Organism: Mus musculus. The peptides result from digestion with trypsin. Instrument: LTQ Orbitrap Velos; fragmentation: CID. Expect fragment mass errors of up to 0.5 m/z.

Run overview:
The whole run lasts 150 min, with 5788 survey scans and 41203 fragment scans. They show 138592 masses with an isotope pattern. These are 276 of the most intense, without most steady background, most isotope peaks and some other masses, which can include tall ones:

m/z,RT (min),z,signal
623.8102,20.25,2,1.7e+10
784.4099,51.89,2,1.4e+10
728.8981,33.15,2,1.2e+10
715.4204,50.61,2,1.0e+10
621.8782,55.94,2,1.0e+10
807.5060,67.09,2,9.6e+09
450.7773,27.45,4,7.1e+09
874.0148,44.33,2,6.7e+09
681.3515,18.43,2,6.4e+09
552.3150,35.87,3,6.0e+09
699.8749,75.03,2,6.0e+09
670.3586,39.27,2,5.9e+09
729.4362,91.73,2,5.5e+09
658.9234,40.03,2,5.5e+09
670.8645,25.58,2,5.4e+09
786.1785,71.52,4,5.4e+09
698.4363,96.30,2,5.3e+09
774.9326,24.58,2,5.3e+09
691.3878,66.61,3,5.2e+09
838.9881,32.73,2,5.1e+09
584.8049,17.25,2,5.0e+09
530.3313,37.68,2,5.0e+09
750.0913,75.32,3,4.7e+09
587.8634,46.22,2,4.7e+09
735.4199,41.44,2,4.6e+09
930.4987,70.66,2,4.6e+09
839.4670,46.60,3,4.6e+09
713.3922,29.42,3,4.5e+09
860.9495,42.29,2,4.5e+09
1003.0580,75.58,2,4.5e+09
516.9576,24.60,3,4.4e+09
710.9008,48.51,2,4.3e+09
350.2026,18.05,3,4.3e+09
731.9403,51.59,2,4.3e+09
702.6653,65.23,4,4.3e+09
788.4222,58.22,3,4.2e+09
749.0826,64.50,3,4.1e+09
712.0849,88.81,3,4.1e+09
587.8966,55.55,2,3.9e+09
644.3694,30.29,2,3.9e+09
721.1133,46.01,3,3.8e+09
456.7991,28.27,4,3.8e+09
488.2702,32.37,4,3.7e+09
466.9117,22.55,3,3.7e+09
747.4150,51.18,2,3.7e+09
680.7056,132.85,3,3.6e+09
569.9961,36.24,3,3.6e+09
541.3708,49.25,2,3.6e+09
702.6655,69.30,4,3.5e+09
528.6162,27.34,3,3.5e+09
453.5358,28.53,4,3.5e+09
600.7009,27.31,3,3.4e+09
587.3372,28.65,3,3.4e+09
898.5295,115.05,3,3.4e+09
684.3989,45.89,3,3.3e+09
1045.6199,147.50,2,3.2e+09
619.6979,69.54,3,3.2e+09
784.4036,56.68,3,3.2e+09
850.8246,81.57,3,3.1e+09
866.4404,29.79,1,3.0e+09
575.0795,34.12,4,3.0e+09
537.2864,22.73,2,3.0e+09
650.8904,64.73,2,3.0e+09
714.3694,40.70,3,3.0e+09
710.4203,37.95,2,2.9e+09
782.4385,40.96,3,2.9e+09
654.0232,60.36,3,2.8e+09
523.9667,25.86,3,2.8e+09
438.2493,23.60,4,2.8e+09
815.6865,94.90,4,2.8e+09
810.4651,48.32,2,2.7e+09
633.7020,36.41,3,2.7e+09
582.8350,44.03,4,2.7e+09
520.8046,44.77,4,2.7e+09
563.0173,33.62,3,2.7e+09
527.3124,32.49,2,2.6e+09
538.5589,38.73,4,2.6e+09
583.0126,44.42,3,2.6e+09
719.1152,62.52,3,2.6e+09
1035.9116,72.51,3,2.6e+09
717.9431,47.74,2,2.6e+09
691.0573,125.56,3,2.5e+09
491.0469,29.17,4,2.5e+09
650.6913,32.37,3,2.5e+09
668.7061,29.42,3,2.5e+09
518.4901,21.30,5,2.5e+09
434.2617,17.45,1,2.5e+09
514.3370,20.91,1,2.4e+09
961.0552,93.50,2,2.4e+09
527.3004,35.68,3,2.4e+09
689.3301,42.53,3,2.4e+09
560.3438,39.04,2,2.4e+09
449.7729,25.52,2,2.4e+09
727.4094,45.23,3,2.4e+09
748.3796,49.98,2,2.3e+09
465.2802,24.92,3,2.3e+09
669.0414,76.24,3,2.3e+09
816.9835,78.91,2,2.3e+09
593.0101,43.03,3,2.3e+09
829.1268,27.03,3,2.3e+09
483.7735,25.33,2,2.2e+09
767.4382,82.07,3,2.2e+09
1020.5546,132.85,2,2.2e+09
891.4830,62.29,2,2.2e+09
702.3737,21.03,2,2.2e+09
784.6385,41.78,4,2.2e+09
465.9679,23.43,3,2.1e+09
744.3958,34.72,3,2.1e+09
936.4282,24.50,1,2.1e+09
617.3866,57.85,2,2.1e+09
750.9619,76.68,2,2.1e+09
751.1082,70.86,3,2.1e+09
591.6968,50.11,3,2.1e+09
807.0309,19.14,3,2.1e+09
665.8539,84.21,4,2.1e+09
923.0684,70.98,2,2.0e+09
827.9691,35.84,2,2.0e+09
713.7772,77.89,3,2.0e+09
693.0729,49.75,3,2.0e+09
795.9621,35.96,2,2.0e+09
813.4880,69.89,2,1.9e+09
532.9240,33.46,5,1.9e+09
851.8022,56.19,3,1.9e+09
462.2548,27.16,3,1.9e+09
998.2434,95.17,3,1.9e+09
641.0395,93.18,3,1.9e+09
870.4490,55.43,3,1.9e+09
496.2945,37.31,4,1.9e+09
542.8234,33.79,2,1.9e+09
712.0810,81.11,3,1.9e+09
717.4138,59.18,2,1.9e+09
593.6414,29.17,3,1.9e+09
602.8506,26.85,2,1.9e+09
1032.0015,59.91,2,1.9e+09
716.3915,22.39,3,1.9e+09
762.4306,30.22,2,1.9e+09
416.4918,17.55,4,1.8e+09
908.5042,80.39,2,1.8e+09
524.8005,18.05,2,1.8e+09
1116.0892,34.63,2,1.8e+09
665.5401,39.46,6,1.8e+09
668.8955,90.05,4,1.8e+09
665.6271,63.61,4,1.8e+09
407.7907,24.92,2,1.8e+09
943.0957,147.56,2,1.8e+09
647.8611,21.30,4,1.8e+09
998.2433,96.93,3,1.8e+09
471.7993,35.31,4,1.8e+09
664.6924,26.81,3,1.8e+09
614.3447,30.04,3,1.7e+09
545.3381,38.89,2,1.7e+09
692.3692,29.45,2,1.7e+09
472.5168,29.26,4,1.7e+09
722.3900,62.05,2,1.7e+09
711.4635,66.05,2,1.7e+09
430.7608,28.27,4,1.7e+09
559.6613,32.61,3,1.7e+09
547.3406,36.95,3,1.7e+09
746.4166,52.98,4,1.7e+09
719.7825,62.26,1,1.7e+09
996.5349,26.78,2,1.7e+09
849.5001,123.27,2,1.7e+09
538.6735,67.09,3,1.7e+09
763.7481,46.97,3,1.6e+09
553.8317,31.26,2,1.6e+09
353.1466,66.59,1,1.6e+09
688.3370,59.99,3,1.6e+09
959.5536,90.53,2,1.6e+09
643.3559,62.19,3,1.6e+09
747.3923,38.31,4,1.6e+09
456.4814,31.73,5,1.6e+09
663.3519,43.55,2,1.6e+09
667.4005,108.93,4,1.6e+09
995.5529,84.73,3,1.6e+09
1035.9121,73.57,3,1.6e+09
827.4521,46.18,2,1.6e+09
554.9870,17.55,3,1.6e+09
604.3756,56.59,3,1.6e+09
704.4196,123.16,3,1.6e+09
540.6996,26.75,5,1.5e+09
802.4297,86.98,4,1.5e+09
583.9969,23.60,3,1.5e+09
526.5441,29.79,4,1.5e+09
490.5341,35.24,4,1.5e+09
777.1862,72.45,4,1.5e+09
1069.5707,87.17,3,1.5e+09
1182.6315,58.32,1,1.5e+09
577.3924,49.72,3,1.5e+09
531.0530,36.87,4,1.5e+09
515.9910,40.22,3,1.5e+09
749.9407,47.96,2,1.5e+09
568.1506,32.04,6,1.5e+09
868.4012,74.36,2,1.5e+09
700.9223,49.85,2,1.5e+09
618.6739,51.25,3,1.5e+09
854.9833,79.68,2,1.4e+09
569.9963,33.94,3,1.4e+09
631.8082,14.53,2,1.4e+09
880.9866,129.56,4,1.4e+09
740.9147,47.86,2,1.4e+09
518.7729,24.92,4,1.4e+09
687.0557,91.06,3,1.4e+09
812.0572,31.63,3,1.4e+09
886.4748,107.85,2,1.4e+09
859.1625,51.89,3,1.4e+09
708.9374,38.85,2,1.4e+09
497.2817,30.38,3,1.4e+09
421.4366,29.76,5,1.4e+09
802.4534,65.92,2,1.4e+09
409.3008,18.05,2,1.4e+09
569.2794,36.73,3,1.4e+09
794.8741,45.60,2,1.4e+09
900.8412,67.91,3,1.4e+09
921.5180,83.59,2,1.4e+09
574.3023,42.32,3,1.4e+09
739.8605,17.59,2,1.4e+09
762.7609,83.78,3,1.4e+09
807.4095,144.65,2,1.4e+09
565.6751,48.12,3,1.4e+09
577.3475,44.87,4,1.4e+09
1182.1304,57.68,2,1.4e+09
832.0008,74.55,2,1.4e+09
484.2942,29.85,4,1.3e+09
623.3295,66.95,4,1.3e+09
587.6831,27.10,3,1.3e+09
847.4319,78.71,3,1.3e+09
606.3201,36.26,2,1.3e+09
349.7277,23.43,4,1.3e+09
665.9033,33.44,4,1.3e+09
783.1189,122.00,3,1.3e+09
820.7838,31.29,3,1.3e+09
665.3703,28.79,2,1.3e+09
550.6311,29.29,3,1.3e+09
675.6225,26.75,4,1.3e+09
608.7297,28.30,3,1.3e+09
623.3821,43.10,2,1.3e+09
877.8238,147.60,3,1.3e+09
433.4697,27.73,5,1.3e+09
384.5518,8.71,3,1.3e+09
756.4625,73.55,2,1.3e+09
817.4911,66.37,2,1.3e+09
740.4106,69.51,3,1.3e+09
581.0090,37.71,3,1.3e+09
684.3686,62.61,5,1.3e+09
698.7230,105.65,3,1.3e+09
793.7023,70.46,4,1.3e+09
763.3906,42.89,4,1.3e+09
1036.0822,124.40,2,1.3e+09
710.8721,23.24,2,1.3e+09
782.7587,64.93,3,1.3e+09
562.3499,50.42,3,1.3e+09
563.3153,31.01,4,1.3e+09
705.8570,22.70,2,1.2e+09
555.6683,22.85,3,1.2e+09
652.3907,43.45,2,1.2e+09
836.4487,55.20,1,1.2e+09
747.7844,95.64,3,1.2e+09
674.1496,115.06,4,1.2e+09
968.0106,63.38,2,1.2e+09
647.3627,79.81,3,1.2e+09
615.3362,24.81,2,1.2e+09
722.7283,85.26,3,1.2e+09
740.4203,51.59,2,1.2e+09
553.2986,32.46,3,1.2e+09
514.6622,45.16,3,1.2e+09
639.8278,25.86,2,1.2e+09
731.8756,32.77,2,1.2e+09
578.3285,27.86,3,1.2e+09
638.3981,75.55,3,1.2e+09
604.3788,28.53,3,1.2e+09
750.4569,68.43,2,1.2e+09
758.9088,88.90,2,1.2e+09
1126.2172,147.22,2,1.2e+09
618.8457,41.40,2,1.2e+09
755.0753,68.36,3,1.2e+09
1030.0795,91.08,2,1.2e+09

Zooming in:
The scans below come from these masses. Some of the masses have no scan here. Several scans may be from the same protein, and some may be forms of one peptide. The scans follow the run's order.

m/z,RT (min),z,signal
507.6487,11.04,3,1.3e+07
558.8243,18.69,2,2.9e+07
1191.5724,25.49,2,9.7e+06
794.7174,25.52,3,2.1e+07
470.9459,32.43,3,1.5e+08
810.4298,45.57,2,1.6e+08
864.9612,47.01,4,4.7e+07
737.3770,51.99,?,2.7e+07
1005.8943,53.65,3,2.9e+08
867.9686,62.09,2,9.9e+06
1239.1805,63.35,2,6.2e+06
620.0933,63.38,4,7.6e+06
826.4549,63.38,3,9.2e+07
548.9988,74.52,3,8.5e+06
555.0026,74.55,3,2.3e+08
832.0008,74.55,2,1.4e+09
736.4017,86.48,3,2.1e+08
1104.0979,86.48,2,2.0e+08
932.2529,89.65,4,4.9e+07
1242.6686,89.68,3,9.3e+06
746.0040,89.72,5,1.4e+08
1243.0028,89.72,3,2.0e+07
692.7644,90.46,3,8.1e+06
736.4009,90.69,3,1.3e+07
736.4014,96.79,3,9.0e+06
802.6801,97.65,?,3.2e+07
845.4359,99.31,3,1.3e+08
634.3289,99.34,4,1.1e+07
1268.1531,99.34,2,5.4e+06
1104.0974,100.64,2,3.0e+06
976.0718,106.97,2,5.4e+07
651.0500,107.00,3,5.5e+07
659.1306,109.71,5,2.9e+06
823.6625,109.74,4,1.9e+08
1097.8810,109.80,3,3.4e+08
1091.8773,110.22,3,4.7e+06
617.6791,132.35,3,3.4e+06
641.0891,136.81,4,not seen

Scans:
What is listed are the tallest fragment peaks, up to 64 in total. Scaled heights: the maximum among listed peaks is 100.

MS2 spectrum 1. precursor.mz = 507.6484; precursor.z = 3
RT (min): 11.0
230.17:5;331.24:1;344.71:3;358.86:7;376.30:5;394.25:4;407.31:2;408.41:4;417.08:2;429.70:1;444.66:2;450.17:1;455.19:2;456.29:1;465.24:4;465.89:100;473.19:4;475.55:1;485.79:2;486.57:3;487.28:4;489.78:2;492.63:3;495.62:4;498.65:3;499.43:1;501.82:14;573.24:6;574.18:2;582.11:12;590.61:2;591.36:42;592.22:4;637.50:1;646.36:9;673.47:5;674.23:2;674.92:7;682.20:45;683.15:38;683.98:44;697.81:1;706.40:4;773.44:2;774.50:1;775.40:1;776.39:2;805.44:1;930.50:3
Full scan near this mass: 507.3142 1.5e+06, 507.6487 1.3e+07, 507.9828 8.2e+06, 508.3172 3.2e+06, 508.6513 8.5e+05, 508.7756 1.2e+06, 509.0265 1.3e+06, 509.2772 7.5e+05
Fragment ions: y1 = 376.30, y3 = 591.36, y4 = 706.40, y5 = 805.44, y6++ = 582.11, b2++ = 358.86, b3++ = 408.41, b4 = 930.50, b4++ = 465.89, y2-NH3 = 487.28, y4-H2O++ = 344.71, y5-H2O++ = 394.25, precursor-H2O+++ = 501.82, y3 13C = 592.22
ID: [TMT6plex]-EK[TMT6plex]VDSQK[TMT6plex]
Match probability: 99%

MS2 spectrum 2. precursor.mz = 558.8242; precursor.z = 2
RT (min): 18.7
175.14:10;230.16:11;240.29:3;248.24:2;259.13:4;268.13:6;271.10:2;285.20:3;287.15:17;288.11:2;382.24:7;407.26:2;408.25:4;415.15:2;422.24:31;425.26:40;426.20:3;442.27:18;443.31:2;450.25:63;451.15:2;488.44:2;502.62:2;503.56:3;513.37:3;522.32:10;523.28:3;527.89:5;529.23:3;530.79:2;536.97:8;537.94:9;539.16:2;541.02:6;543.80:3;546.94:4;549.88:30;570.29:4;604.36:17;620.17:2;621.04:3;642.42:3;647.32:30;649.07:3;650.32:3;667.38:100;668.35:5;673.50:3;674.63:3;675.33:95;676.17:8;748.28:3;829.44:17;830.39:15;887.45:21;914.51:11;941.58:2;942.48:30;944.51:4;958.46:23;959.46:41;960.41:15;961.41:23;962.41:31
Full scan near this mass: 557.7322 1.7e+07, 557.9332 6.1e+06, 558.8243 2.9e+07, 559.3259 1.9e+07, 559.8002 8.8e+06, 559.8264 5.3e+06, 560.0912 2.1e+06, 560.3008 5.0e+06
Fragment ions: y1 = 175.14, y4 = 442.27, y5 = 513.37, y6 = 570.29, y7 = 667.38, b1 = 287.15, b2 = 450.25, b4 = 604.36, b5 = 675.33, b7 = 829.44, b8 = 942.48, y2-NH3 = 271.10, y4-NH3 = 425.26, y7-NH3 = 650.32, b3-H2O = 529.23, a1 = 259.13, a2 = 422.24, a8 = 914.51, precursor-H2O++ = 549.88, y4-NH3 13C = 426.20, y4 13C = 443.31, b2 13C = 451.15, y7 13C = 668.35, b5 13C = 676.17
ID: [TMT6plex]-GYPGAPGLR
Match probability: 99%

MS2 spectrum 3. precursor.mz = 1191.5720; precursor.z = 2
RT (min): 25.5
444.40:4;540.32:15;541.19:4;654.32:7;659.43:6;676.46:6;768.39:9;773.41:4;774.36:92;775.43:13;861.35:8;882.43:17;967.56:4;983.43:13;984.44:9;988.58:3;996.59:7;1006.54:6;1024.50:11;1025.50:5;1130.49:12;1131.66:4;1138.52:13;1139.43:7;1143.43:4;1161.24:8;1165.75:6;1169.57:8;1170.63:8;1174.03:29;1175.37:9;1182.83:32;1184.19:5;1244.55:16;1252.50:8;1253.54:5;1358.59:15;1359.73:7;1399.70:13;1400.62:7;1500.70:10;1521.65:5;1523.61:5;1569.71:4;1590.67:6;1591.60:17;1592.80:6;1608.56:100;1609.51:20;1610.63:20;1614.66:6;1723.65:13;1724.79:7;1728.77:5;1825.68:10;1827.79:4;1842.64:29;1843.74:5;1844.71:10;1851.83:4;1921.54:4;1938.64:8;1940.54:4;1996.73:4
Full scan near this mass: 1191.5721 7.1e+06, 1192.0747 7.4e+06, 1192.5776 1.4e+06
Fragment ions: y5 = 540.32, y6 = 654.32, y7 = 768.39, y8 = 882.43, y9 = 983.43, y10 = 1130.49, y11 = 1244.55, y12 = 1358.59, y13 = 1521.65, y14 = 1608.56, y15 = 1723.65, y16 = 1851.83, b2 = 444.40, b4 = 659.43, b5 = 774.36, b6 = 861.35, b7 = 1024.50, b8 = 1138.52, b9 = 1252.50, b10 = 1399.70, b11 = 1500.70, b12 = 1614.66, b13 = 1728.77, y14-H2O = 1590.67, y14-NH3 = 1591.60, b7-H2O = 1006.54, a7 = 996.59, precursor-H2O++ = 1182.83, y5 13C = 541.19, b5 13C = 775.43, y9 13C = 984.44, b7 13C = 1025.50, y10 13C = 1131.66, b8 13C = 1139.43, b9 13C = 1253.54, y12 13C = 1359.73, b10 13C = 1400.62, y14-NH3 13C = 1592.80, y14 13C = 1609.51, y15 13C = 1724.79
ID: [TMT6plex]-LTSQDSYNNFTNNNPGNPR
Match probability: 99%

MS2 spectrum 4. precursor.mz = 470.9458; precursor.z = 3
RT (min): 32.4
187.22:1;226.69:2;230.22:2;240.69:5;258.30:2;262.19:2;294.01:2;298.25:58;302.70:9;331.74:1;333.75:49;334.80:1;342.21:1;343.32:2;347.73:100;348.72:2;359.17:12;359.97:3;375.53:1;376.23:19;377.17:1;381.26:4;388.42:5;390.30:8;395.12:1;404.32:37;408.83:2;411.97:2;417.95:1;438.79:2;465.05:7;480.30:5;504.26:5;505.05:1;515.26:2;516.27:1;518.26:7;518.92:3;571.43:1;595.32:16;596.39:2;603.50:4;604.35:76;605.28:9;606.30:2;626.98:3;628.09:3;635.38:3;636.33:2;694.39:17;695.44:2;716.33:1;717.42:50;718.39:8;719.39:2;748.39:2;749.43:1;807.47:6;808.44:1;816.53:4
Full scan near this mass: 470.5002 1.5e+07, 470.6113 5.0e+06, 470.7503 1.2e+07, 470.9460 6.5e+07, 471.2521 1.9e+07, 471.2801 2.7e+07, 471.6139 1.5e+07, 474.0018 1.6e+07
Fragment ions: y1 = 376.23, y2 = 604.35, y2++ = 302.70, y3 = 717.42, y4 = 816.53, y4++ = 408.83, b2 = 480.30, b2++ = 240.69, b3 = 595.32, b3++ = 298.25, b4 = 694.39, b4++ = 347.73, b5 = 807.47, b5++ = 404.32, b6++ = 518.26, y3++ or y1-NH3 = 359.17, y1 13C = 377.17, b3 13C = 596.39, y2 13C = 605.28, b4 13C = 695.44, y3 13C = 718.39, b5 13C = 808.44
ID: [TMT6plex]-IHDVLC[Nethylmaleimide]K[TMT6plex]
Match probability: 99%

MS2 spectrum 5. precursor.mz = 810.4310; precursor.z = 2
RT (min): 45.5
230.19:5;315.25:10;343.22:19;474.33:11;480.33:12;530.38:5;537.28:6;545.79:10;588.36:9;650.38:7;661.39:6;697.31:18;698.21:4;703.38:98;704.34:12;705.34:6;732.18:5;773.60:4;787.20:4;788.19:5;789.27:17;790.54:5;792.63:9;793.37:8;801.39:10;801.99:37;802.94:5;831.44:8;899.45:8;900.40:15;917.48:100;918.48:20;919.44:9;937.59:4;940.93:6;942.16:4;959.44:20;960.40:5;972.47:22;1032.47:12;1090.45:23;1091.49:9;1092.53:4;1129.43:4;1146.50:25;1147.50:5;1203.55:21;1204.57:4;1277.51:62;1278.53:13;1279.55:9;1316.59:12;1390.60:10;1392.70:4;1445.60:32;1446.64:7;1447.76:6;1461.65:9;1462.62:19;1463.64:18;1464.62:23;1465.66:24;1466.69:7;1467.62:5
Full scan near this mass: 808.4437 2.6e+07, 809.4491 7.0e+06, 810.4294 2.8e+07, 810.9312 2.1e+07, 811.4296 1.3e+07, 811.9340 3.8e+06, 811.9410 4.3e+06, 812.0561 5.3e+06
Fragment ions: y4 = 530.38, y5 = 661.39, y6 = 789.27, y7 = 917.48, y8 = 1032.47, y9 = 1146.50, y10 = 1277.51, b1 = 343.22, b2 = 474.33, b3 = 588.36, b4 = 703.38, b5 = 831.44, b6 = 959.44, b7 = 1090.45, b8 = 1203.55, b9 = 1316.59, b10 = 1445.60, y7-H2O = 899.45, y7-NH3 = 900.40, y9-NH3 = 1129.43, a1 = 315.25, precursor-H2O++ = 801.39, b4 13C = 704.34, y7 13C = 918.48, b6 13C = 960.40, b7 13C = 1091.49, y9 13C = 1147.50, b8 13C = 1204.57, y10 13C = 1278.53, b10 13C = 1446.64
ID: [TMT6plex]-IMNDQQMLLER
Match probability: 99%

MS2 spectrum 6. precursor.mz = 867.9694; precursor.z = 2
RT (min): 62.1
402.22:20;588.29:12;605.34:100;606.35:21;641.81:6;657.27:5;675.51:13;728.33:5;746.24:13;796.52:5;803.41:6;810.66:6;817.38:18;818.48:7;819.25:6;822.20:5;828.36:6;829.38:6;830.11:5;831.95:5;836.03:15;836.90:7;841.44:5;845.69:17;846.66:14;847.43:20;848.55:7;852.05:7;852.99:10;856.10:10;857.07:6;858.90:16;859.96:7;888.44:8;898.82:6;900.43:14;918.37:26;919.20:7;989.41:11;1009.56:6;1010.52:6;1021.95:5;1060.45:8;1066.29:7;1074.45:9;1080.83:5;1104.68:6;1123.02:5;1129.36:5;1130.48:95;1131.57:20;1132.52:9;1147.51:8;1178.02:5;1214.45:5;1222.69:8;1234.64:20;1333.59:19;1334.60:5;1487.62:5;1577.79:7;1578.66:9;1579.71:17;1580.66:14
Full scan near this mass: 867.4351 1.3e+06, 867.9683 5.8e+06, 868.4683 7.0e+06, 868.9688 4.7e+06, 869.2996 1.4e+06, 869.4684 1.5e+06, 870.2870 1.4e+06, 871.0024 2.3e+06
Fragment ions: y5 = 605.34, y7 = 817.38, y8 = 888.44, y9 = 989.41, y10 = 1060.45, y11 = 1147.51, y12 = 1234.64, y13 = 1333.59, b2 = 402.22, b4 = 588.29, b6 = 746.24, b7 = 847.43, b8 = 918.37, b10 = 1130.48, b5-H2O = 657.27, b6-H2O = 728.33, b7-H2O = 829.38, b8-H2O = 900.43, precursor-H2O++ = 858.90, y5 13C = 606.35, y7 13C = 818.48, b7 13C = 848.55, b8 13C = 919.20, b10 13C = 1131.57, y13 13C = 1334.60
ID: [TMT6plex]-GDVSSATAPDLGFLR
Match probability: 99%

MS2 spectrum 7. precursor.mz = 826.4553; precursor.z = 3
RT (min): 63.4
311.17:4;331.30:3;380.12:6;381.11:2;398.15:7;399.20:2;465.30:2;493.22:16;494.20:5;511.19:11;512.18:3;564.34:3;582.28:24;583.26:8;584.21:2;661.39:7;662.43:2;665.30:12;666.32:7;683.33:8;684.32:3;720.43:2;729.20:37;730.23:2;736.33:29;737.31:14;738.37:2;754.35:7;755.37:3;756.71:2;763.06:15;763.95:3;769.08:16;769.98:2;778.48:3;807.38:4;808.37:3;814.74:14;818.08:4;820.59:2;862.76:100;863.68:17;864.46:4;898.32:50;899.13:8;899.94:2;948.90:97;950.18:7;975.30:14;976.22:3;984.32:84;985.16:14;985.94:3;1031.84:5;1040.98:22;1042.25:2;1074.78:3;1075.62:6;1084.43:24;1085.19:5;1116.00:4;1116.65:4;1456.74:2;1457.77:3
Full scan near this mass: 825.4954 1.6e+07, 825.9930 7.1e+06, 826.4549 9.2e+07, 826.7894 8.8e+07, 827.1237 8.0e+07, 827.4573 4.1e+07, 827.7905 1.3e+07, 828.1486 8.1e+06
Fragment ions: y3 = 661.39, y3++ = 331.30, y11++ = 729.20, y12++ = 778.48, y14++ = 862.76, y15++ = 898.32, y16++ = 948.90, y17++ = 984.32, y18++ = 1040.98, y19++ = 1084.43, y20+++ = 769.08, b2 = 311.17, b3 = 398.15, b4 = 511.19, b5 = 582.28, b6 = 683.33, b7 = 754.35, y13-H2O++ = 818.08, y17-H2O++ = 975.30, b3-H2O = 380.12, b4-H2O = 493.22, b5-H2O = 564.34, b6-H2O = 665.30, b7-H2O = 736.33, b8-H2O = 807.38, y20-H2O+++ or y20-NH3+++ = 763.06, b3-H2O 13C = 381.11, b3 13C = 399.20, b4-H2O 13C = 494.20, b4 13C = 512.18, b5 13C = 583.26, y3 13C = 662.43, b6-H2O 13C = 666.32, b6 13C = 684.32, b7-H2O 13C = 737.31, b7 13C = 755.37
ID: [Acetyl]-MHSLATAAPVPTALAQVDREK[TMT6plex]
Match probability: 99%

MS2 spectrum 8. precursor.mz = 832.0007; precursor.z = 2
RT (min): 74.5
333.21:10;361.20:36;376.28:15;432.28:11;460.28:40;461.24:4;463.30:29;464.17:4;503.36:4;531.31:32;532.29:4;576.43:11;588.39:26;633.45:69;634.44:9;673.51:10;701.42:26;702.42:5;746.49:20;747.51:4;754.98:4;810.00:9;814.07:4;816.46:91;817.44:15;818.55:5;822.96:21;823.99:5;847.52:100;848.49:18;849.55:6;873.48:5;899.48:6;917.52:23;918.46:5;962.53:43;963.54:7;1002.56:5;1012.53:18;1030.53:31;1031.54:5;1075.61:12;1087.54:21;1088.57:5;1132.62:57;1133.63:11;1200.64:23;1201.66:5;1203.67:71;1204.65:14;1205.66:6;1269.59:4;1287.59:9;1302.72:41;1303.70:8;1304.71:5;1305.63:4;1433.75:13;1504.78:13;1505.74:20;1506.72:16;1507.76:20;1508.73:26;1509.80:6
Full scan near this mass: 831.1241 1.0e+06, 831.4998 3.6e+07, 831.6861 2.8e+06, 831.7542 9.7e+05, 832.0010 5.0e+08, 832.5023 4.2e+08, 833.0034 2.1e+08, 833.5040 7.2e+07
Fragment ions: y1 = 376.28, y2 = 463.30, y3 = 576.43, y4 = 633.45, y5 = 746.49, y6 = 847.52, y7 = 962.53, y8 = 1075.61, y9 = 1132.62, y10 = 1203.67, y11 = 1302.72, b1 = 361.20, b2 = 460.28, b3 = 531.31, b4 = 588.39, b5 = 701.42, b6 = 816.46, b7 = 917.52, b8 = 1030.53, b9 = 1087.54, b10 = 1200.64, b11 = 1287.59, b7-H2O = 899.48, b8-H2O = 1012.53, b11-H2O = 1269.59, a1 = 333.21, a2 = 432.28, a3 = 503.36, a5 = 673.51, a8 = 1002.56, precursor-H2O++ = 822.96, b2 13C = 461.24, y2 13C = 464.17, b3 13C = 532.29, y4 13C = 634.44, b5 13C = 702.42, y5 13C = 747.51, b6 13C = 817.44, y6 13C = 848.49, b7 13C = 918.46, y7 13C = 963.54, b8 13C = 1031.54, b9 13C = 1088.57, y9 13C = 1133.63, b10 13C = 1201.66, y10 13C = 1204.65, y11 13C = 1303.70
ID: [TMT6plex]-MVAGLDTIGLSK[TMT6plex]
Match probability: 99%

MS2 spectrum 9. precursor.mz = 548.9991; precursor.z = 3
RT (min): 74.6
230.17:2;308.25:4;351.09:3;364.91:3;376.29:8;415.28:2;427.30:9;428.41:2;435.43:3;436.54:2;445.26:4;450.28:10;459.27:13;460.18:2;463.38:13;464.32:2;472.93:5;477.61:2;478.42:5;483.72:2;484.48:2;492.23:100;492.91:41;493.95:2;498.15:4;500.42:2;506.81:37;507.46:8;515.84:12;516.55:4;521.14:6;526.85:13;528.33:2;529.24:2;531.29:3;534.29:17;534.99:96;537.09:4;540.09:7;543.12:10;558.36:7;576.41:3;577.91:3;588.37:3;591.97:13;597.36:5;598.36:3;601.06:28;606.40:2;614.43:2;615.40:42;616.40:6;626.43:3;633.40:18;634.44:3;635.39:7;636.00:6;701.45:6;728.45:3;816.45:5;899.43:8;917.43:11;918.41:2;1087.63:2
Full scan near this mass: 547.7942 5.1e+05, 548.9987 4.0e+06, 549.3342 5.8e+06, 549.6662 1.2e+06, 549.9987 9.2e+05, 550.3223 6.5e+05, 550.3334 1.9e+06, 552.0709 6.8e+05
Relative to scan 8, this peptide measures about 18.01 Da lighter. Shared peaks include scan 8's b3, b4, b5, b6, b7, b9 and y1. Moved by the same mass: that scan's y2 to 445.26, y3 to 558.36, y4 to 615.40, y5 to 728.45.
Fragment ions: y1 = 376.29, y2 = 445.26, y3 = 558.36, y4 = 615.40, y4++ = 308.25, y5 = 728.45, y6++ = 415.28, y7++ = 472.93, y8++ = 529.24, b3 = 531.29, b4 = 588.37, b5 = 701.45, b6 = 816.45, b7 = 917.43, b7++ = 459.27, b8++ = 515.84, b9 = 1087.63, b10++ = 601.06, b11++ = 635.39, y2-H2O = 427.30, y4-H2O = 597.36, b7-H2O++ = 450.28, b8-H2O++ = 506.81, b10-H2O++ = 591.97, precursor-H2O+++ = 543.12, y2-H2O 13C = 428.41, y4 13C = 616.40, b7 13C = 918.41
ID: [TMT6plex]-MVAGLDTIGLS[Dehydrated]K[TMT6plex]
Match probability: 75%
Could also be: anything else, probability 25%

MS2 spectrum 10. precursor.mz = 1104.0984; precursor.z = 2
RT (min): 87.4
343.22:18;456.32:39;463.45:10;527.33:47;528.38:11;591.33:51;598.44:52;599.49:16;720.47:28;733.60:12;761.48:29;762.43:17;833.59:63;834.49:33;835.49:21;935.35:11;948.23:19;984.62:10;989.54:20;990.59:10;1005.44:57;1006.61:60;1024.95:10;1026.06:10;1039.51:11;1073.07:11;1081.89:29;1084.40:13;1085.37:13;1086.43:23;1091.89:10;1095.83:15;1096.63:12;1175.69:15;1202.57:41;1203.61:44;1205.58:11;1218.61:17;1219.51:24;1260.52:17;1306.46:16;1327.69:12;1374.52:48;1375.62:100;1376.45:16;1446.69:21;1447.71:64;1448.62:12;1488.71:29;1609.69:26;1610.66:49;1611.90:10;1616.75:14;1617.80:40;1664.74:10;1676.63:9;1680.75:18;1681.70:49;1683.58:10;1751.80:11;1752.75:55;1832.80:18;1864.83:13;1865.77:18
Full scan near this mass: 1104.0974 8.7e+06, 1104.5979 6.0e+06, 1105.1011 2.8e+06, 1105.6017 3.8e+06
Fragment ions: y2 = 463.45, y4 = 591.33, y5 = 720.47, y6 = 833.59, y8 = 1005.44, y10 = 1218.61, y11 = 1446.69, y12 = 1609.69, y13 = 1680.75, y14 = 1751.80, y15 = 1864.83, b1 = 343.22, b2 = 456.32, b3 = 527.33, b4 = 598.44, b5 = 761.48, b6 = 989.54, b8 = 1202.57, b10 = 1374.52, b12 = 1616.75, b7-H2O = 1085.37, b7-NH3 = 1086.43, b3 13C = 528.38, b4 13C = 599.49, b5 13C = 762.43, y6 13C = 834.49, b6 13C = 990.59, y15 13C = 1865.77
ID: [TMT6plex]-LIAAYC[Nethylmaleimide]NVGDIEGASK[TMT6plex]
Match probability: 99%

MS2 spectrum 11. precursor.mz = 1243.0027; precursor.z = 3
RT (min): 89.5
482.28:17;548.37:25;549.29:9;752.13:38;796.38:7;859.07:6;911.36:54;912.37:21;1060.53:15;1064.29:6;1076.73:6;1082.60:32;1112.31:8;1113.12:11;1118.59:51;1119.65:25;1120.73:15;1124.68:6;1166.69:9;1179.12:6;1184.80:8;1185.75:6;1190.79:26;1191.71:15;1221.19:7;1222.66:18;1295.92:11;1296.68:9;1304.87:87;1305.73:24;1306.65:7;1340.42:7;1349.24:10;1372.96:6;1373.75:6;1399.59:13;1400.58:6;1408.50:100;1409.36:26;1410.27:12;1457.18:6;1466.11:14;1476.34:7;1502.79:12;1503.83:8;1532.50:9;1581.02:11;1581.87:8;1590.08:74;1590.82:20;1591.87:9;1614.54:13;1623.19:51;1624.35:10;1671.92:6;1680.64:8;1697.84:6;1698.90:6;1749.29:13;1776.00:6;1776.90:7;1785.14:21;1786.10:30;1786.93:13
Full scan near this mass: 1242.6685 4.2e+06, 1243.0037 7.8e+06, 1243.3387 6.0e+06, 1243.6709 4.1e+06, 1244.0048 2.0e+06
Fragment ions: y3 = 548.37, y9 = 1118.59, y12 = 1502.79, y12++ = 752.13, y14++ = 859.07, y18++ = 1222.66, y20++ = 1372.96, y21++ = 1408.50, y22++ = 1466.11, y25++ = 1623.19, y25+++ = 1082.60, y26++ = 1680.64, b2 = 482.28, b5 = 796.38, b6 = 911.36, b16++ = 1190.79, b18++ = 1304.87, b19++ = 1340.42, b23++ = 1532.50, b24++ = 1590.08, b24+++ = 1060.53, b18-H2O++ = 1295.92, b24-H2O++ = 1581.02, y3 13C = 549.29, b6 13C = 912.37, y9 13C = 1119.65, y12 13C = 1503.83
ID: [TMT6plex]-HDNAEDAWNLK[TMT6plex]QEVDRLDASAILDTAK[TMT6plex] isolated at M+1
Match probability: 95%

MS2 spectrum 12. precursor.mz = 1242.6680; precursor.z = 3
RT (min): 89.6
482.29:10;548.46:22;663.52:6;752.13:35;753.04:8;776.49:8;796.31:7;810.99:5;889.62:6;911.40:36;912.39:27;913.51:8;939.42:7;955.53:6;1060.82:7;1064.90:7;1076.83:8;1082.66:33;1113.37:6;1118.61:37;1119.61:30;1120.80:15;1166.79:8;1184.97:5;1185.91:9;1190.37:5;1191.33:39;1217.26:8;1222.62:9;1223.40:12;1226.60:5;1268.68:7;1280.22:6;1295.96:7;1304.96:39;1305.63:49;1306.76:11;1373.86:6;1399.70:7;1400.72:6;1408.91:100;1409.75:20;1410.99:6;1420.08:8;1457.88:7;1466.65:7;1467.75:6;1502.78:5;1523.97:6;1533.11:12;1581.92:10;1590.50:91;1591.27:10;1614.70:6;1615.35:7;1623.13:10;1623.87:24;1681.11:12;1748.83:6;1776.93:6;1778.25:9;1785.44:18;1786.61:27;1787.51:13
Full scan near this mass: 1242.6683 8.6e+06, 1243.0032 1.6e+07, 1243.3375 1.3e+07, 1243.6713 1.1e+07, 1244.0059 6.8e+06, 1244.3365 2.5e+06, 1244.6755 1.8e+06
Fragment ions: y3 = 548.46, y4 = 663.52, y5 = 776.49, y6 = 889.62, y9 = 1118.61, y12 = 1502.78, y12++ = 752.13, y18++ = 1222.62, y21+++ = 939.42, y25++ = 1623.13, y25+++ = 1082.66, b2 = 482.29, b5 = 796.31, b6 = 911.40, b18++ = 1304.96, y9 13C = 1119.61
ID: [TMT6plex]-HDNAEDAWNLK[TMT6plex]QEVDRLDASAILDTAK[TMT6plex]
Match probability: 90%

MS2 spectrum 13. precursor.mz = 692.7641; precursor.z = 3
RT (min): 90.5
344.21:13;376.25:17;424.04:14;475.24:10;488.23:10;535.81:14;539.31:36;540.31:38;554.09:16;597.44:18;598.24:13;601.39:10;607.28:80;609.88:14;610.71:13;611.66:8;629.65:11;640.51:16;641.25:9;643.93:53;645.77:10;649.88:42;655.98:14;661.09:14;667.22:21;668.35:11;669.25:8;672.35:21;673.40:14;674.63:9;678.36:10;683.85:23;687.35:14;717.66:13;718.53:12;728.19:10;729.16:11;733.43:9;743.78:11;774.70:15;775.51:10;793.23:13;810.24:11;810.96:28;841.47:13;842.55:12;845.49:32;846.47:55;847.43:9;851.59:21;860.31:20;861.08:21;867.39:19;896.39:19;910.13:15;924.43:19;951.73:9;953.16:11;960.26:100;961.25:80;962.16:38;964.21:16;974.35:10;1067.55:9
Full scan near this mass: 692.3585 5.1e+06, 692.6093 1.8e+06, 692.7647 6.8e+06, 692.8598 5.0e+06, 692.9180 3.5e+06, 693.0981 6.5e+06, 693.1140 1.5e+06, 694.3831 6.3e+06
Fragment ions: y1 = 376.25, y2 = 733.43, y3 = 846.47, y7++ = 667.22, b1 = 344.21, b10++ = 672.35, b4-H2O = 597.44, y3 13C = 847.43
ID: [TMT6plex]-NIASEIIMEIK[TMT6plex]K[TMT6plex]
Match probability: 99%

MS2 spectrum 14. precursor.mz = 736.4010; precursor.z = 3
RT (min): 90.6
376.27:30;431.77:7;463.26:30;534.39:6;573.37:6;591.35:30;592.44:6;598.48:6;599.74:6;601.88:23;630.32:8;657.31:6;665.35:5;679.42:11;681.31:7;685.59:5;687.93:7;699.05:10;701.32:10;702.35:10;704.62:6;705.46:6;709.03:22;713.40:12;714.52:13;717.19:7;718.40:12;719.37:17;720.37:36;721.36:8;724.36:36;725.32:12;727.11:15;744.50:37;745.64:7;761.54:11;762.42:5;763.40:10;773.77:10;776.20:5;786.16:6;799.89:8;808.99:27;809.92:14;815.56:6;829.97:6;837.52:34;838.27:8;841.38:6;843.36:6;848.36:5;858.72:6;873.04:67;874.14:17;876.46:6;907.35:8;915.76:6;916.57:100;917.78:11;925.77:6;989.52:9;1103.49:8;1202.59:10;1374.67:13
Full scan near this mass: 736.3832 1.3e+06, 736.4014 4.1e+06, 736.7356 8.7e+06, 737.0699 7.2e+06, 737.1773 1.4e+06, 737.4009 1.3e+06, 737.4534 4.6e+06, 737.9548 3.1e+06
The same neutral mass as scan 10, in a different charge state, but 3 min later. Shared peaks include scan 10's b4, b5, b6, b8, b10, y2, y4 and y5.
Fragment ions: y1 = 376.27, y2 = 463.26, y3 = 534.39, y4 = 591.35, y5 = 720.37, y13++ = 841.38, y14++ = 876.46, b4 = 598.48, b5 = 761.54, b6 = 989.52, b7 = 1103.49, b8 = 1202.59, b8++ = 601.88, b9++ = 630.32, b10 = 1374.67, b10++ = 687.93, b11++ = 744.50, b12++ = 808.99, b13++ = 837.52, b14++ = 873.04, b15++ = 916.57, y4-H2O = 573.37, y5-H2O = 702.35, y6-H2O = 815.56, b12-H2O++ = 799.89, b15-H2O++ = 907.35, y4 13C = 592.44, y5 13C = 721.36, b5 13C = 762.42
ID: [TMT6plex]-LIAAYC[Nethylmaleimide]NVGDIEGASK[TMT6plex]
Match probability: 99%

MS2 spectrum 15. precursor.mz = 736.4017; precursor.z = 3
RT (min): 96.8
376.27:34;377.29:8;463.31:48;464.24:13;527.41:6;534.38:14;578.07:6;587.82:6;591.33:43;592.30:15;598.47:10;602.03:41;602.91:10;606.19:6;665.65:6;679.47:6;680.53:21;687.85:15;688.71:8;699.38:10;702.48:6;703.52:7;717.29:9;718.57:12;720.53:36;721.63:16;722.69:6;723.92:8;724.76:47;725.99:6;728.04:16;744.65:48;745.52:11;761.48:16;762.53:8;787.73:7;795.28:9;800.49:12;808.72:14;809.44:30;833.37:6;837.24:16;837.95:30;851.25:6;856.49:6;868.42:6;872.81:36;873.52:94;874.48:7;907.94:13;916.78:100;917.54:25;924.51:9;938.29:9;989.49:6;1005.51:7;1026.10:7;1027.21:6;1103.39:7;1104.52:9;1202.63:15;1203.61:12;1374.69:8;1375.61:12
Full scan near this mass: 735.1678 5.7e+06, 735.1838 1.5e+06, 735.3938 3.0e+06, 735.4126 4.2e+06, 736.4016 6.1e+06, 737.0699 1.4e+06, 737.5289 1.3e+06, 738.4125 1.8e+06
The same neutral mass as scan 10, in a different charge state, but 9 min later. The peaks in common include scan 10's b6, b8, b10, y2, y4, y5, y6 and y8.
Fragment ions: y1 = 376.27, y2 = 463.31, y3 = 534.38, y4 = 591.33, y5 = 720.53, y6 = 833.37, y8 = 1005.51, y9 = 1104.52, y11++ = 723.92, b3 = 527.41, b4 = 598.47, b5 = 761.48, b6 = 989.49, b8 = 1202.63, b8++ = 602.03, b10 = 1374.69, b10++ = 687.85, b11++ = 744.65, b12++ = 808.72, b13++ = 837.24, b14++ = 872.81, b15++ = 916.78, y5-H2O = 702.48, b15-H2O++ or b15-NH3++ = 907.94, y1 13C = 377.29, y2 13C = 464.24, y4 13C = 592.30, y5 13C = 721.63, b5 13C = 762.53, b8 13C = 1203.61
ID: [TMT6plex]-LIAAYC[Nethylmaleimide]NVGDIEGASK[TMT6plex]
Match probability: 99%

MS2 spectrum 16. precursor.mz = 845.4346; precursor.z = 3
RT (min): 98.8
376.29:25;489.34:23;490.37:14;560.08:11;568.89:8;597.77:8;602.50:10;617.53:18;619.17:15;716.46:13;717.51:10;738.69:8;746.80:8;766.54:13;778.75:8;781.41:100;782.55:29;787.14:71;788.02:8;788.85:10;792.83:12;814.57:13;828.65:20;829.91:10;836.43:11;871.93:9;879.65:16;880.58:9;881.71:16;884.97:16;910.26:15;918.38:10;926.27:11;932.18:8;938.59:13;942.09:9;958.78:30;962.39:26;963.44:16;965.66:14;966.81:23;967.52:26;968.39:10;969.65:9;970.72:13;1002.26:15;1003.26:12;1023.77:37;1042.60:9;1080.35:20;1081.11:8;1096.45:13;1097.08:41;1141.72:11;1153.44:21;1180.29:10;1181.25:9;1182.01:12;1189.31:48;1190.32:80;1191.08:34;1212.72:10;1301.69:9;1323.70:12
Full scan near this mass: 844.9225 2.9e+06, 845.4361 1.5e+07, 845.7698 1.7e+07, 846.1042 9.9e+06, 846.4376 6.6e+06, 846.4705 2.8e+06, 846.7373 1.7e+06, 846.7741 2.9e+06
Fragment ions: y1 = 376.29, y2 = 489.34, y3 = 602.50, y4 = 716.46, y5 = 879.65, y6 = 1042.60, y8 = 1301.69, y10++ = 787.14, y14++ = 1096.45, b5 = 962.39, b7++ = 617.53, b9++ = 746.80, b10++ = 828.65, b13++ = 1023.77, y5 13C = 880.58, b5 13C = 963.44
ID: [TMT6plex]-LFEC[Nethylmaleimide]DRDQMYYNLLK[TMT6plex]
Match probability: 99%

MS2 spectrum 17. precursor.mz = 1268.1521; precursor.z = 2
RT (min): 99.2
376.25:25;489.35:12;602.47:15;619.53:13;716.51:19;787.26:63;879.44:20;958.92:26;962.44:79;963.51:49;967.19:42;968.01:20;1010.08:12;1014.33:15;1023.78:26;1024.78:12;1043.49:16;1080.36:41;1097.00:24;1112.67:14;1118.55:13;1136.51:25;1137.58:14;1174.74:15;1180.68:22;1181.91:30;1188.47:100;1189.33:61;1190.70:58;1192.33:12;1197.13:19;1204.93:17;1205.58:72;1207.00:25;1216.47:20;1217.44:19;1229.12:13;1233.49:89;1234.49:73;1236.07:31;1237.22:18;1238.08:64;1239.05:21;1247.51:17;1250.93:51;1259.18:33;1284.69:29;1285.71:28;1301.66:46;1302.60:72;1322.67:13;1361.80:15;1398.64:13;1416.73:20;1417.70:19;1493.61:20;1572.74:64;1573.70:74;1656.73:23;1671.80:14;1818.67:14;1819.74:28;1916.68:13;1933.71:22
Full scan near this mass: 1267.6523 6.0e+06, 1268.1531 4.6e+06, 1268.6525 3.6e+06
Relative to scan 16, the neutral mass is about 1.01 Da heavier. The peaks in common include scan 16's b5, y1, y2, y3 and y10++.
Fragment ions: y1 = 376.25, y2 = 489.35, y3 = 602.47, y6 = 1043.49, y7 = 1174.74, y8 = 1302.60, y10 = 1573.70, y10++ = 787.26, y14++ = 1097.00, b3 = 619.53, b5 = 962.44, b6 = 1118.55, b7 = 1233.49, b8 = 1361.80, b11 = 1818.67, b12 = 1933.71, b14++ = 1080.36, y11-NH3 = 1671.80, b7-NH3 = 1216.47, y13++ or b13++ = 1023.78, y12 or b12-NH3 = 1916.68, precursor-H2O++ = 1259.18, b5 13C = 963.51, b7-NH3 13C = 1217.44, b7 13C = 1234.49
ID: [TMT6plex]-LFEC[Nethylmaleimide]DRDQMYYN[Deamidated]LLK[TMT6plex]
Match probability: 55%
Could also be: [TMT6plex]-LFEC[Nethylmaleimide]DRDQMYYNLLK[TMT6plex] isolated at M+1, probability 25%; [TMT6plex]-LFEC[Nethylmaleimide]DRDQ[Deamidated]MYYNLLK[TMT6plex], probability 10%
The extra dalton could be deamidation or an isotope peak.

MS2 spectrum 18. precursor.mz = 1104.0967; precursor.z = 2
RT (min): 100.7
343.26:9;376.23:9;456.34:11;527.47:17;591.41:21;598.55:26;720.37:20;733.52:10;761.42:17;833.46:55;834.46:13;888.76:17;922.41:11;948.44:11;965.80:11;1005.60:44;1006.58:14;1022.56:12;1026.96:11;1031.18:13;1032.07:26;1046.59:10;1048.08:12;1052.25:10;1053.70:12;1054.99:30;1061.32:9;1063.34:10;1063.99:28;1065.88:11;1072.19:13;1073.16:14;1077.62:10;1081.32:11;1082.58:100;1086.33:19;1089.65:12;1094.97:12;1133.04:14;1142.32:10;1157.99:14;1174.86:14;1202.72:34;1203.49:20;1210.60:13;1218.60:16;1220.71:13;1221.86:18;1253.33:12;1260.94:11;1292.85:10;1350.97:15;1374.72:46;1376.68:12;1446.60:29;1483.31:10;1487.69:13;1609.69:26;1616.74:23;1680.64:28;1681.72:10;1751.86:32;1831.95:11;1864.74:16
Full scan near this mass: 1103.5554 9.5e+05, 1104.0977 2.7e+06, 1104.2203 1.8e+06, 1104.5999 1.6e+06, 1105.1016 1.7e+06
Same neutral mass as scan 14, at another charge, but 10 min later. Shared peaks include scan 14's b4, b5, b8, b10, y1, y4 and y5.
Fragment ions: y1 = 376.23, y4 = 591.41, y5 = 720.37, y6 = 833.46, y7 = 948.44, y8 = 1005.60, y10 = 1218.60, y11 = 1446.60, y12 = 1609.69, y13 = 1680.64, y14 = 1751.86, y15 = 1864.74, b1 = 343.26, b2 = 456.34, b3 = 527.47, b4 = 598.55, b5 = 761.42, b8 = 1202.72, b10 = 1374.72, b11 = 1487.69, b12 = 1616.74, b15 = 1831.95, a5 = 733.52, precursor-H2O++ = 1094.97, y6 13C = 834.46, y8 13C = 1006.58, y13 13C = 1681.72
ID: [TMT6plex]-LIAAYC[Nethylmaleimide]NVGDIEGASK[TMT6plex]
Match probability: 99%

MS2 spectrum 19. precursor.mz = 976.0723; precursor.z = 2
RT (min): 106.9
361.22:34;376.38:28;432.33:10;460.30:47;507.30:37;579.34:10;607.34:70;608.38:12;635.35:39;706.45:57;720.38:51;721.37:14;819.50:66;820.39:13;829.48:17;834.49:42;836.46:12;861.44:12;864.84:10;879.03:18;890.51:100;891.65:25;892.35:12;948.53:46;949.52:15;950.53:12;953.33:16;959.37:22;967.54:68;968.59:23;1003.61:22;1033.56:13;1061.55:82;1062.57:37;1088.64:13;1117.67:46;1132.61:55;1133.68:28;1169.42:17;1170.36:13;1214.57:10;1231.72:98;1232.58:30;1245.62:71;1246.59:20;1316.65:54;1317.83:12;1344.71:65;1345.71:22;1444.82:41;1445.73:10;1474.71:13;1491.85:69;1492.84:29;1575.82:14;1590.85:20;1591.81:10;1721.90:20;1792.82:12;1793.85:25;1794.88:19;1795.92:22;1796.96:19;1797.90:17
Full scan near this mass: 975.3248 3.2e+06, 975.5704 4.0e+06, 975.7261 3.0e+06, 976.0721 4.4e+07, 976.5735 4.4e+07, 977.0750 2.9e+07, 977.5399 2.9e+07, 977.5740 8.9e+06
Fragment ions: y1 = 376.38, y2 = 507.30, y3 = 635.35, y4 = 706.45, y5 = 819.50, y6 = 890.51, y7 = 1003.61, y8 = 1117.67, y9 = 1231.72, y10 = 1344.71, y11 = 1491.85, y12 = 1590.85, b1 = 361.22, b2 = 460.30, b3 = 607.34, b4 = 720.38, b5 = 834.49, b6 = 948.53, b7 = 1061.55, b8 = 1132.61, b9 = 1245.62, b10 = 1316.65, b11 = 1444.82, b12 = 1575.82, y9-NH3 = 1214.57, a2 = 432.33, a3 = 579.34, a7 = 1033.56, precursor-H2O++ = 967.54, b3 13C = 608.38, b4 13C = 721.37, y5 13C = 820.39, y6 13C = 891.65, b6 13C = 949.52, b7 13C = 1062.57, b8 13C = 1133.68, y9 13C = 1232.58, b9 13C = 1246.59, b10 13C = 1317.83, y10 13C = 1345.71, b11 13C = 1445.73, y11 13C = 1492.84, y12 13C = 1591.81
ID: [TMT6plex]-MVFINNIALAQMK[TMT6plex]
Match probability: 99%

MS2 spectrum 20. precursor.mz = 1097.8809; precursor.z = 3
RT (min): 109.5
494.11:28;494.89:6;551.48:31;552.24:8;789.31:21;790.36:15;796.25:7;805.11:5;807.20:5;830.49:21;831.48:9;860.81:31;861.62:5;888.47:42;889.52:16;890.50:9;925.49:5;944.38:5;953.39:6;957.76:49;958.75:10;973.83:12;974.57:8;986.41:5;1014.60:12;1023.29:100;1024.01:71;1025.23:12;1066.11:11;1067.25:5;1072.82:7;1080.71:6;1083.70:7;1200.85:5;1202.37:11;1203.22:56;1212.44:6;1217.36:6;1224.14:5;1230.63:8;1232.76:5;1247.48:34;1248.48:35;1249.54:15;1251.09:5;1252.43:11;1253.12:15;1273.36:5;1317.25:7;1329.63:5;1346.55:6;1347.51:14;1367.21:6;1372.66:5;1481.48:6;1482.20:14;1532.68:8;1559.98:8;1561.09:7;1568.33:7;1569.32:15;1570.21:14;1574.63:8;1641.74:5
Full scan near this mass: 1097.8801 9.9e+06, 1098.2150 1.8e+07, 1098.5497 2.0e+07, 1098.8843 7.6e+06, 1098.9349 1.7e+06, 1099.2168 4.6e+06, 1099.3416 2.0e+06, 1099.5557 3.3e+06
Fragment ions: y8 = 830.49, y9 = 986.41, y9++ = 494.11, y10++ = 551.48, y15++ = 860.81, y17++ = 973.83, y18++ = 1023.29, y19++ = 1080.71, y21++ = 1202.37, y22++ = 1252.43, y26++ = 1481.48, b5 = 789.31, b6 = 888.47, b9 = 1247.48, b10 = 1346.55, b9-NH3 = 1230.63, b10-NH3 = 1329.63, y8 13C = 831.48, b6 13C = 889.52
ID: [TMT6plex]-TSNQEVPFDVPELWFGDDRPSLSPSSR
Match probability: 90%

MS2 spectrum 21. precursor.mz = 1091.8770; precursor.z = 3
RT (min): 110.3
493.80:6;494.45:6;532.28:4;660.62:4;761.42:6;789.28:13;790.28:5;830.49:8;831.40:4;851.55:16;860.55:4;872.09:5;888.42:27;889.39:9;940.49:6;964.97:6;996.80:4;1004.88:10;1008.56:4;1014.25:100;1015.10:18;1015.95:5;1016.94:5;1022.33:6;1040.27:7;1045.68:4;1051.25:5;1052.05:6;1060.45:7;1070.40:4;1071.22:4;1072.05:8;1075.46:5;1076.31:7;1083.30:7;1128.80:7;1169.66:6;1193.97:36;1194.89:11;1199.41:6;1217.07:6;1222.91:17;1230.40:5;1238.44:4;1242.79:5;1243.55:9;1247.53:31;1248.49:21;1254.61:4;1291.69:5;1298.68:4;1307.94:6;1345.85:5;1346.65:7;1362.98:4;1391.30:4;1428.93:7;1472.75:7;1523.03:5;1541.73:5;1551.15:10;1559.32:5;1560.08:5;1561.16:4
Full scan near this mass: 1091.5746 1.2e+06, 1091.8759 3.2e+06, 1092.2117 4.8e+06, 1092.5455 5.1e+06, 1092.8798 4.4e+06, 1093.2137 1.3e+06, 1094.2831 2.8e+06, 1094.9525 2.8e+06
Fragment ions: no assignments
ID: not identified

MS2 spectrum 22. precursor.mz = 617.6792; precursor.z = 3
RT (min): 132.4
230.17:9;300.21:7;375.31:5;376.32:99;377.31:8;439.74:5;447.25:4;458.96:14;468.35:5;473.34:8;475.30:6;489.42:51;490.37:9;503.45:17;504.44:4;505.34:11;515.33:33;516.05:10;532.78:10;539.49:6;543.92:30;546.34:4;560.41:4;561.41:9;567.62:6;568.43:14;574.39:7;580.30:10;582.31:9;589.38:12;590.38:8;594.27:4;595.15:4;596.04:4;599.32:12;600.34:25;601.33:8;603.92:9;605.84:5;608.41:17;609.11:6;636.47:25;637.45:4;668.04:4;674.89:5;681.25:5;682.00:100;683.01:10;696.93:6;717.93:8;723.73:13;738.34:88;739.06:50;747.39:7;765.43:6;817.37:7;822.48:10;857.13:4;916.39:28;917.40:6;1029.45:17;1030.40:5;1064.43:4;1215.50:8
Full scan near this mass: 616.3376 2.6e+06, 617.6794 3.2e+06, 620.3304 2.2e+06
Fragment ions: y1 = 376.32, y2 = 489.42, y3 = 636.47, y4 = 765.43, y5 = 822.48, y6++ = 468.35, y8++ = 567.62, b2 = 589.38, b4 = 817.37, b5 = 916.39, b5++ = 458.96, b6 = 1029.45, b6++ = 515.33, b7++ = 543.92, b8 = 1215.50, b8++ = 608.41, b9++ = 682.00, b10++ = 738.34, b8-H2O++ = 599.32, a2 = 561.41, y1 13C = 377.31, y2 13C = 490.37, y3 13C = 637.45, b5 13C = 917.40, b6 13C = 1030.40
ID: [TMT6plex]-MC[Nethylmaleimide]EVVLGEFLK[TMT6plex]
Match probability: 99%

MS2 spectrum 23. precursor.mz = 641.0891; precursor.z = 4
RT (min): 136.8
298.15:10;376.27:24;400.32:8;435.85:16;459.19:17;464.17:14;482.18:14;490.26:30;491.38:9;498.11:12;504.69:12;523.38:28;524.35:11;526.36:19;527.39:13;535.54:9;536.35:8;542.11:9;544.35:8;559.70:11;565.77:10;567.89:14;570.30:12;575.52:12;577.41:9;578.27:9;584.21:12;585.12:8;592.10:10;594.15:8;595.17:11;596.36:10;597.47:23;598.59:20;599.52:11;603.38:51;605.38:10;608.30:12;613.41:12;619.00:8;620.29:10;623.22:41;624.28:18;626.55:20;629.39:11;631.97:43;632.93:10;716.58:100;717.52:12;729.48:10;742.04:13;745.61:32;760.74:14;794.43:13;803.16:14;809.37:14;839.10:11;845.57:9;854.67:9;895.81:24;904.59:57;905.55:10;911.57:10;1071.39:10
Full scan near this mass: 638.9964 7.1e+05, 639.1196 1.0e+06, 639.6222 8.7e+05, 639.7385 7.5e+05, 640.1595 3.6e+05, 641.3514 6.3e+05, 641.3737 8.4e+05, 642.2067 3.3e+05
Fragment ions: y1 = 376.27, y2 = 523.38, y5 = 794.43, y10++ = 631.97, y12++ = 745.61, y13++ = 803.16, b5 = 809.37, b7 = 1071.39, y2 13C = 524.35
ID: [TMT6plex]-FTDDTFDPELAATIGVDFK[TMT6plex] isolated at M+1
Match probability: 99%

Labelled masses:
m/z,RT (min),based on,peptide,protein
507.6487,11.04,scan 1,[TMT6plex]-EK[TMT6plex]VDSQK[TMT6plex],Lrpprc
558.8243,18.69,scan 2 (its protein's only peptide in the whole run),[TMT6plex]-GYPGAPGLR,Col4a1 (rests on one peptide)
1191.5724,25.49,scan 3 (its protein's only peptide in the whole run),[TMT6plex]-LTSQDSYNNFTNNNPGNPR,Bcas3 (rests on one peptide)
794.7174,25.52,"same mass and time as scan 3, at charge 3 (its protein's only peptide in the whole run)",[TMT6plex]-LTSQDSYNNFTNNNPGNPR,Bcas3 (rests on one peptide)
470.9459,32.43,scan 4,[TMT6plex]-IHDVLC[Nethylmaleimide]K[TMT6plex],Lrpprc
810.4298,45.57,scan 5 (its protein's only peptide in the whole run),[TMT6plex]-IMNDQQMLLER,Naalad2 (rests on one peptide)
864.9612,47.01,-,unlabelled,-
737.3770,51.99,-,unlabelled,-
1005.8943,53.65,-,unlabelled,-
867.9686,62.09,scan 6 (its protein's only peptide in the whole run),[TMT6plex]-GDVSSATAPDLGFLR,Lyst (rests on one peptide)
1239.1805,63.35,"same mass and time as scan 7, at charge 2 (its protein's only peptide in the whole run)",[Acetyl]-MHSLATAAPVPTALAQVDREK[TMT6plex],Cnot9 (rests on one peptide)
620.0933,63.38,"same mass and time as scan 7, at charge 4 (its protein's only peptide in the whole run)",[Acetyl]-MHSLATAAPVPTALAQVDREK[TMT6plex],Cnot9 (rests on one peptide)
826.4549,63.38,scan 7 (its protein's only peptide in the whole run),[Acetyl]-MHSLATAAPVPTALAQVDREK[TMT6plex],Cnot9 (rests on one peptide)
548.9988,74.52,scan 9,[TMT6plex]-MVAGLDTIGLS[Dehydrated]K[TMT6plex] (uncertain),"Lrpprc, if the peptide is right"
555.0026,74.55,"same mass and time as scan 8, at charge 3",[TMT6plex]-MVAGLDTIGLSK[TMT6plex],Lrpprc
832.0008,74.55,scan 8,[TMT6plex]-MVAGLDTIGLSK[TMT6plex],Lrpprc
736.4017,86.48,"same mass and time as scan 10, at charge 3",[TMT6plex]-LIAAYC[Nethylmaleimide]NVGDIEGASK[TMT6plex],Lrpprc
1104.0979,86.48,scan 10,[TMT6plex]-LIAAYC[Nethylmaleimide]NVGDIEGASK[TMT6plex],Lrpprc
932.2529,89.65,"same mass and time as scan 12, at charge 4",[TMT6plex]-HDNAEDAWNLK[TMT6plex]QEVDRLDASAILDTAK[TMT6plex],Lrpprc
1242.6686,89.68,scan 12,[TMT6plex]-HDNAEDAWNLK[TMT6plex]QEVDRLDASAILDTAK[TMT6plex],Lrpprc
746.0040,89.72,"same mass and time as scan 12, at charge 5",[TMT6plex]-HDNAEDAWNLK[TMT6plex]QEVDRLDASAILDTAK[TMT6plex],Lrpprc
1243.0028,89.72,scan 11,[TMT6plex]-HDNAEDAWNLK[TMT6plex]QEVDRLDASAILDTAK[TMT6plex] isolated at M+1,Lrpprc
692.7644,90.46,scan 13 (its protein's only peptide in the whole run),[TMT6plex]-NIASEIIMEIK[TMT6plex]K[TMT6plex],Ece1 (rests on one peptide)
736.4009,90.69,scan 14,[TMT6plex]-LIAAYC[Nethylmaleimide]NVGDIEGASK[TMT6plex],Lrpprc
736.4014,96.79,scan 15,[TMT6plex]-LIAAYC[Nethylmaleimide]NVGDIEGASK[TMT6plex],Lrpprc
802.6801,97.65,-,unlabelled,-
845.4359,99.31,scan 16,[TMT6plex]-LFEC[Nethylmaleimide]DRDQMYYNLLK[TMT6plex],Lrpprc
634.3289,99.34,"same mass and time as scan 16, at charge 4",[TMT6plex]-LFEC[Nethylmaleimide]DRDQMYYNLLK[TMT6plex],Lrpprc
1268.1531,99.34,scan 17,[TMT6plex]-LFEC[Nethylmaleimide]DRDQMYYN[Deamidated]LLK[TMT6plex] (uncertain),Lrpprc
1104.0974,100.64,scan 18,[TMT6plex]-LIAAYC[Nethylmaleimide]NVGDIEGASK[TMT6plex],Lrpprc
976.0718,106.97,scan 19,[TMT6plex]-MVFINNIALAQMK[TMT6plex],Lrpprc
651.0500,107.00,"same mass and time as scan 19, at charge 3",[TMT6plex]-MVFINNIALAQMK[TMT6plex],Lrpprc
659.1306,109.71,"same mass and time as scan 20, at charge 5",[TMT6plex]-TSNQEVPFDVPELWFGDDRPSLSPSSR,Lrpprc
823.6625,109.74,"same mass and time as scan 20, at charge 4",[TMT6plex]-TSNQEVPFDVPELWFGDDRPSLSPSSR,Lrpprc
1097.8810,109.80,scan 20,[TMT6plex]-TSNQEVPFDVPELWFGDDRPSLSPSSR,Lrpprc
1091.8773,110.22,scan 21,unlabelled,-
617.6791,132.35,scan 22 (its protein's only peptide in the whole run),[TMT6plex]-MC[Nethylmaleimide]EVVLGEFLK[TMT6plex],Vac14 (rests on one peptide)
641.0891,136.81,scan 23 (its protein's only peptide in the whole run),[TMT6plex]-FTDDTFDPELAATIGVDFK[TMT6plex] isolated at M+1,Rab18 (rests on one peptide)

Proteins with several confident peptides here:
- Scans 1, 4, 8, 10, 11, 12, 14, 15, 16, 17, 18, 19 and 20: 8 peptides of Leucine-rich PPR motif-containing protein, mitochondrial (Lrpprc, Q6PB66). These scans cover residues 202-217, 648-654, 723-749, 857-863, 948-962, 1001-1027 and 1163-1187 of its 1392 residues. Scan 9 may belong here too.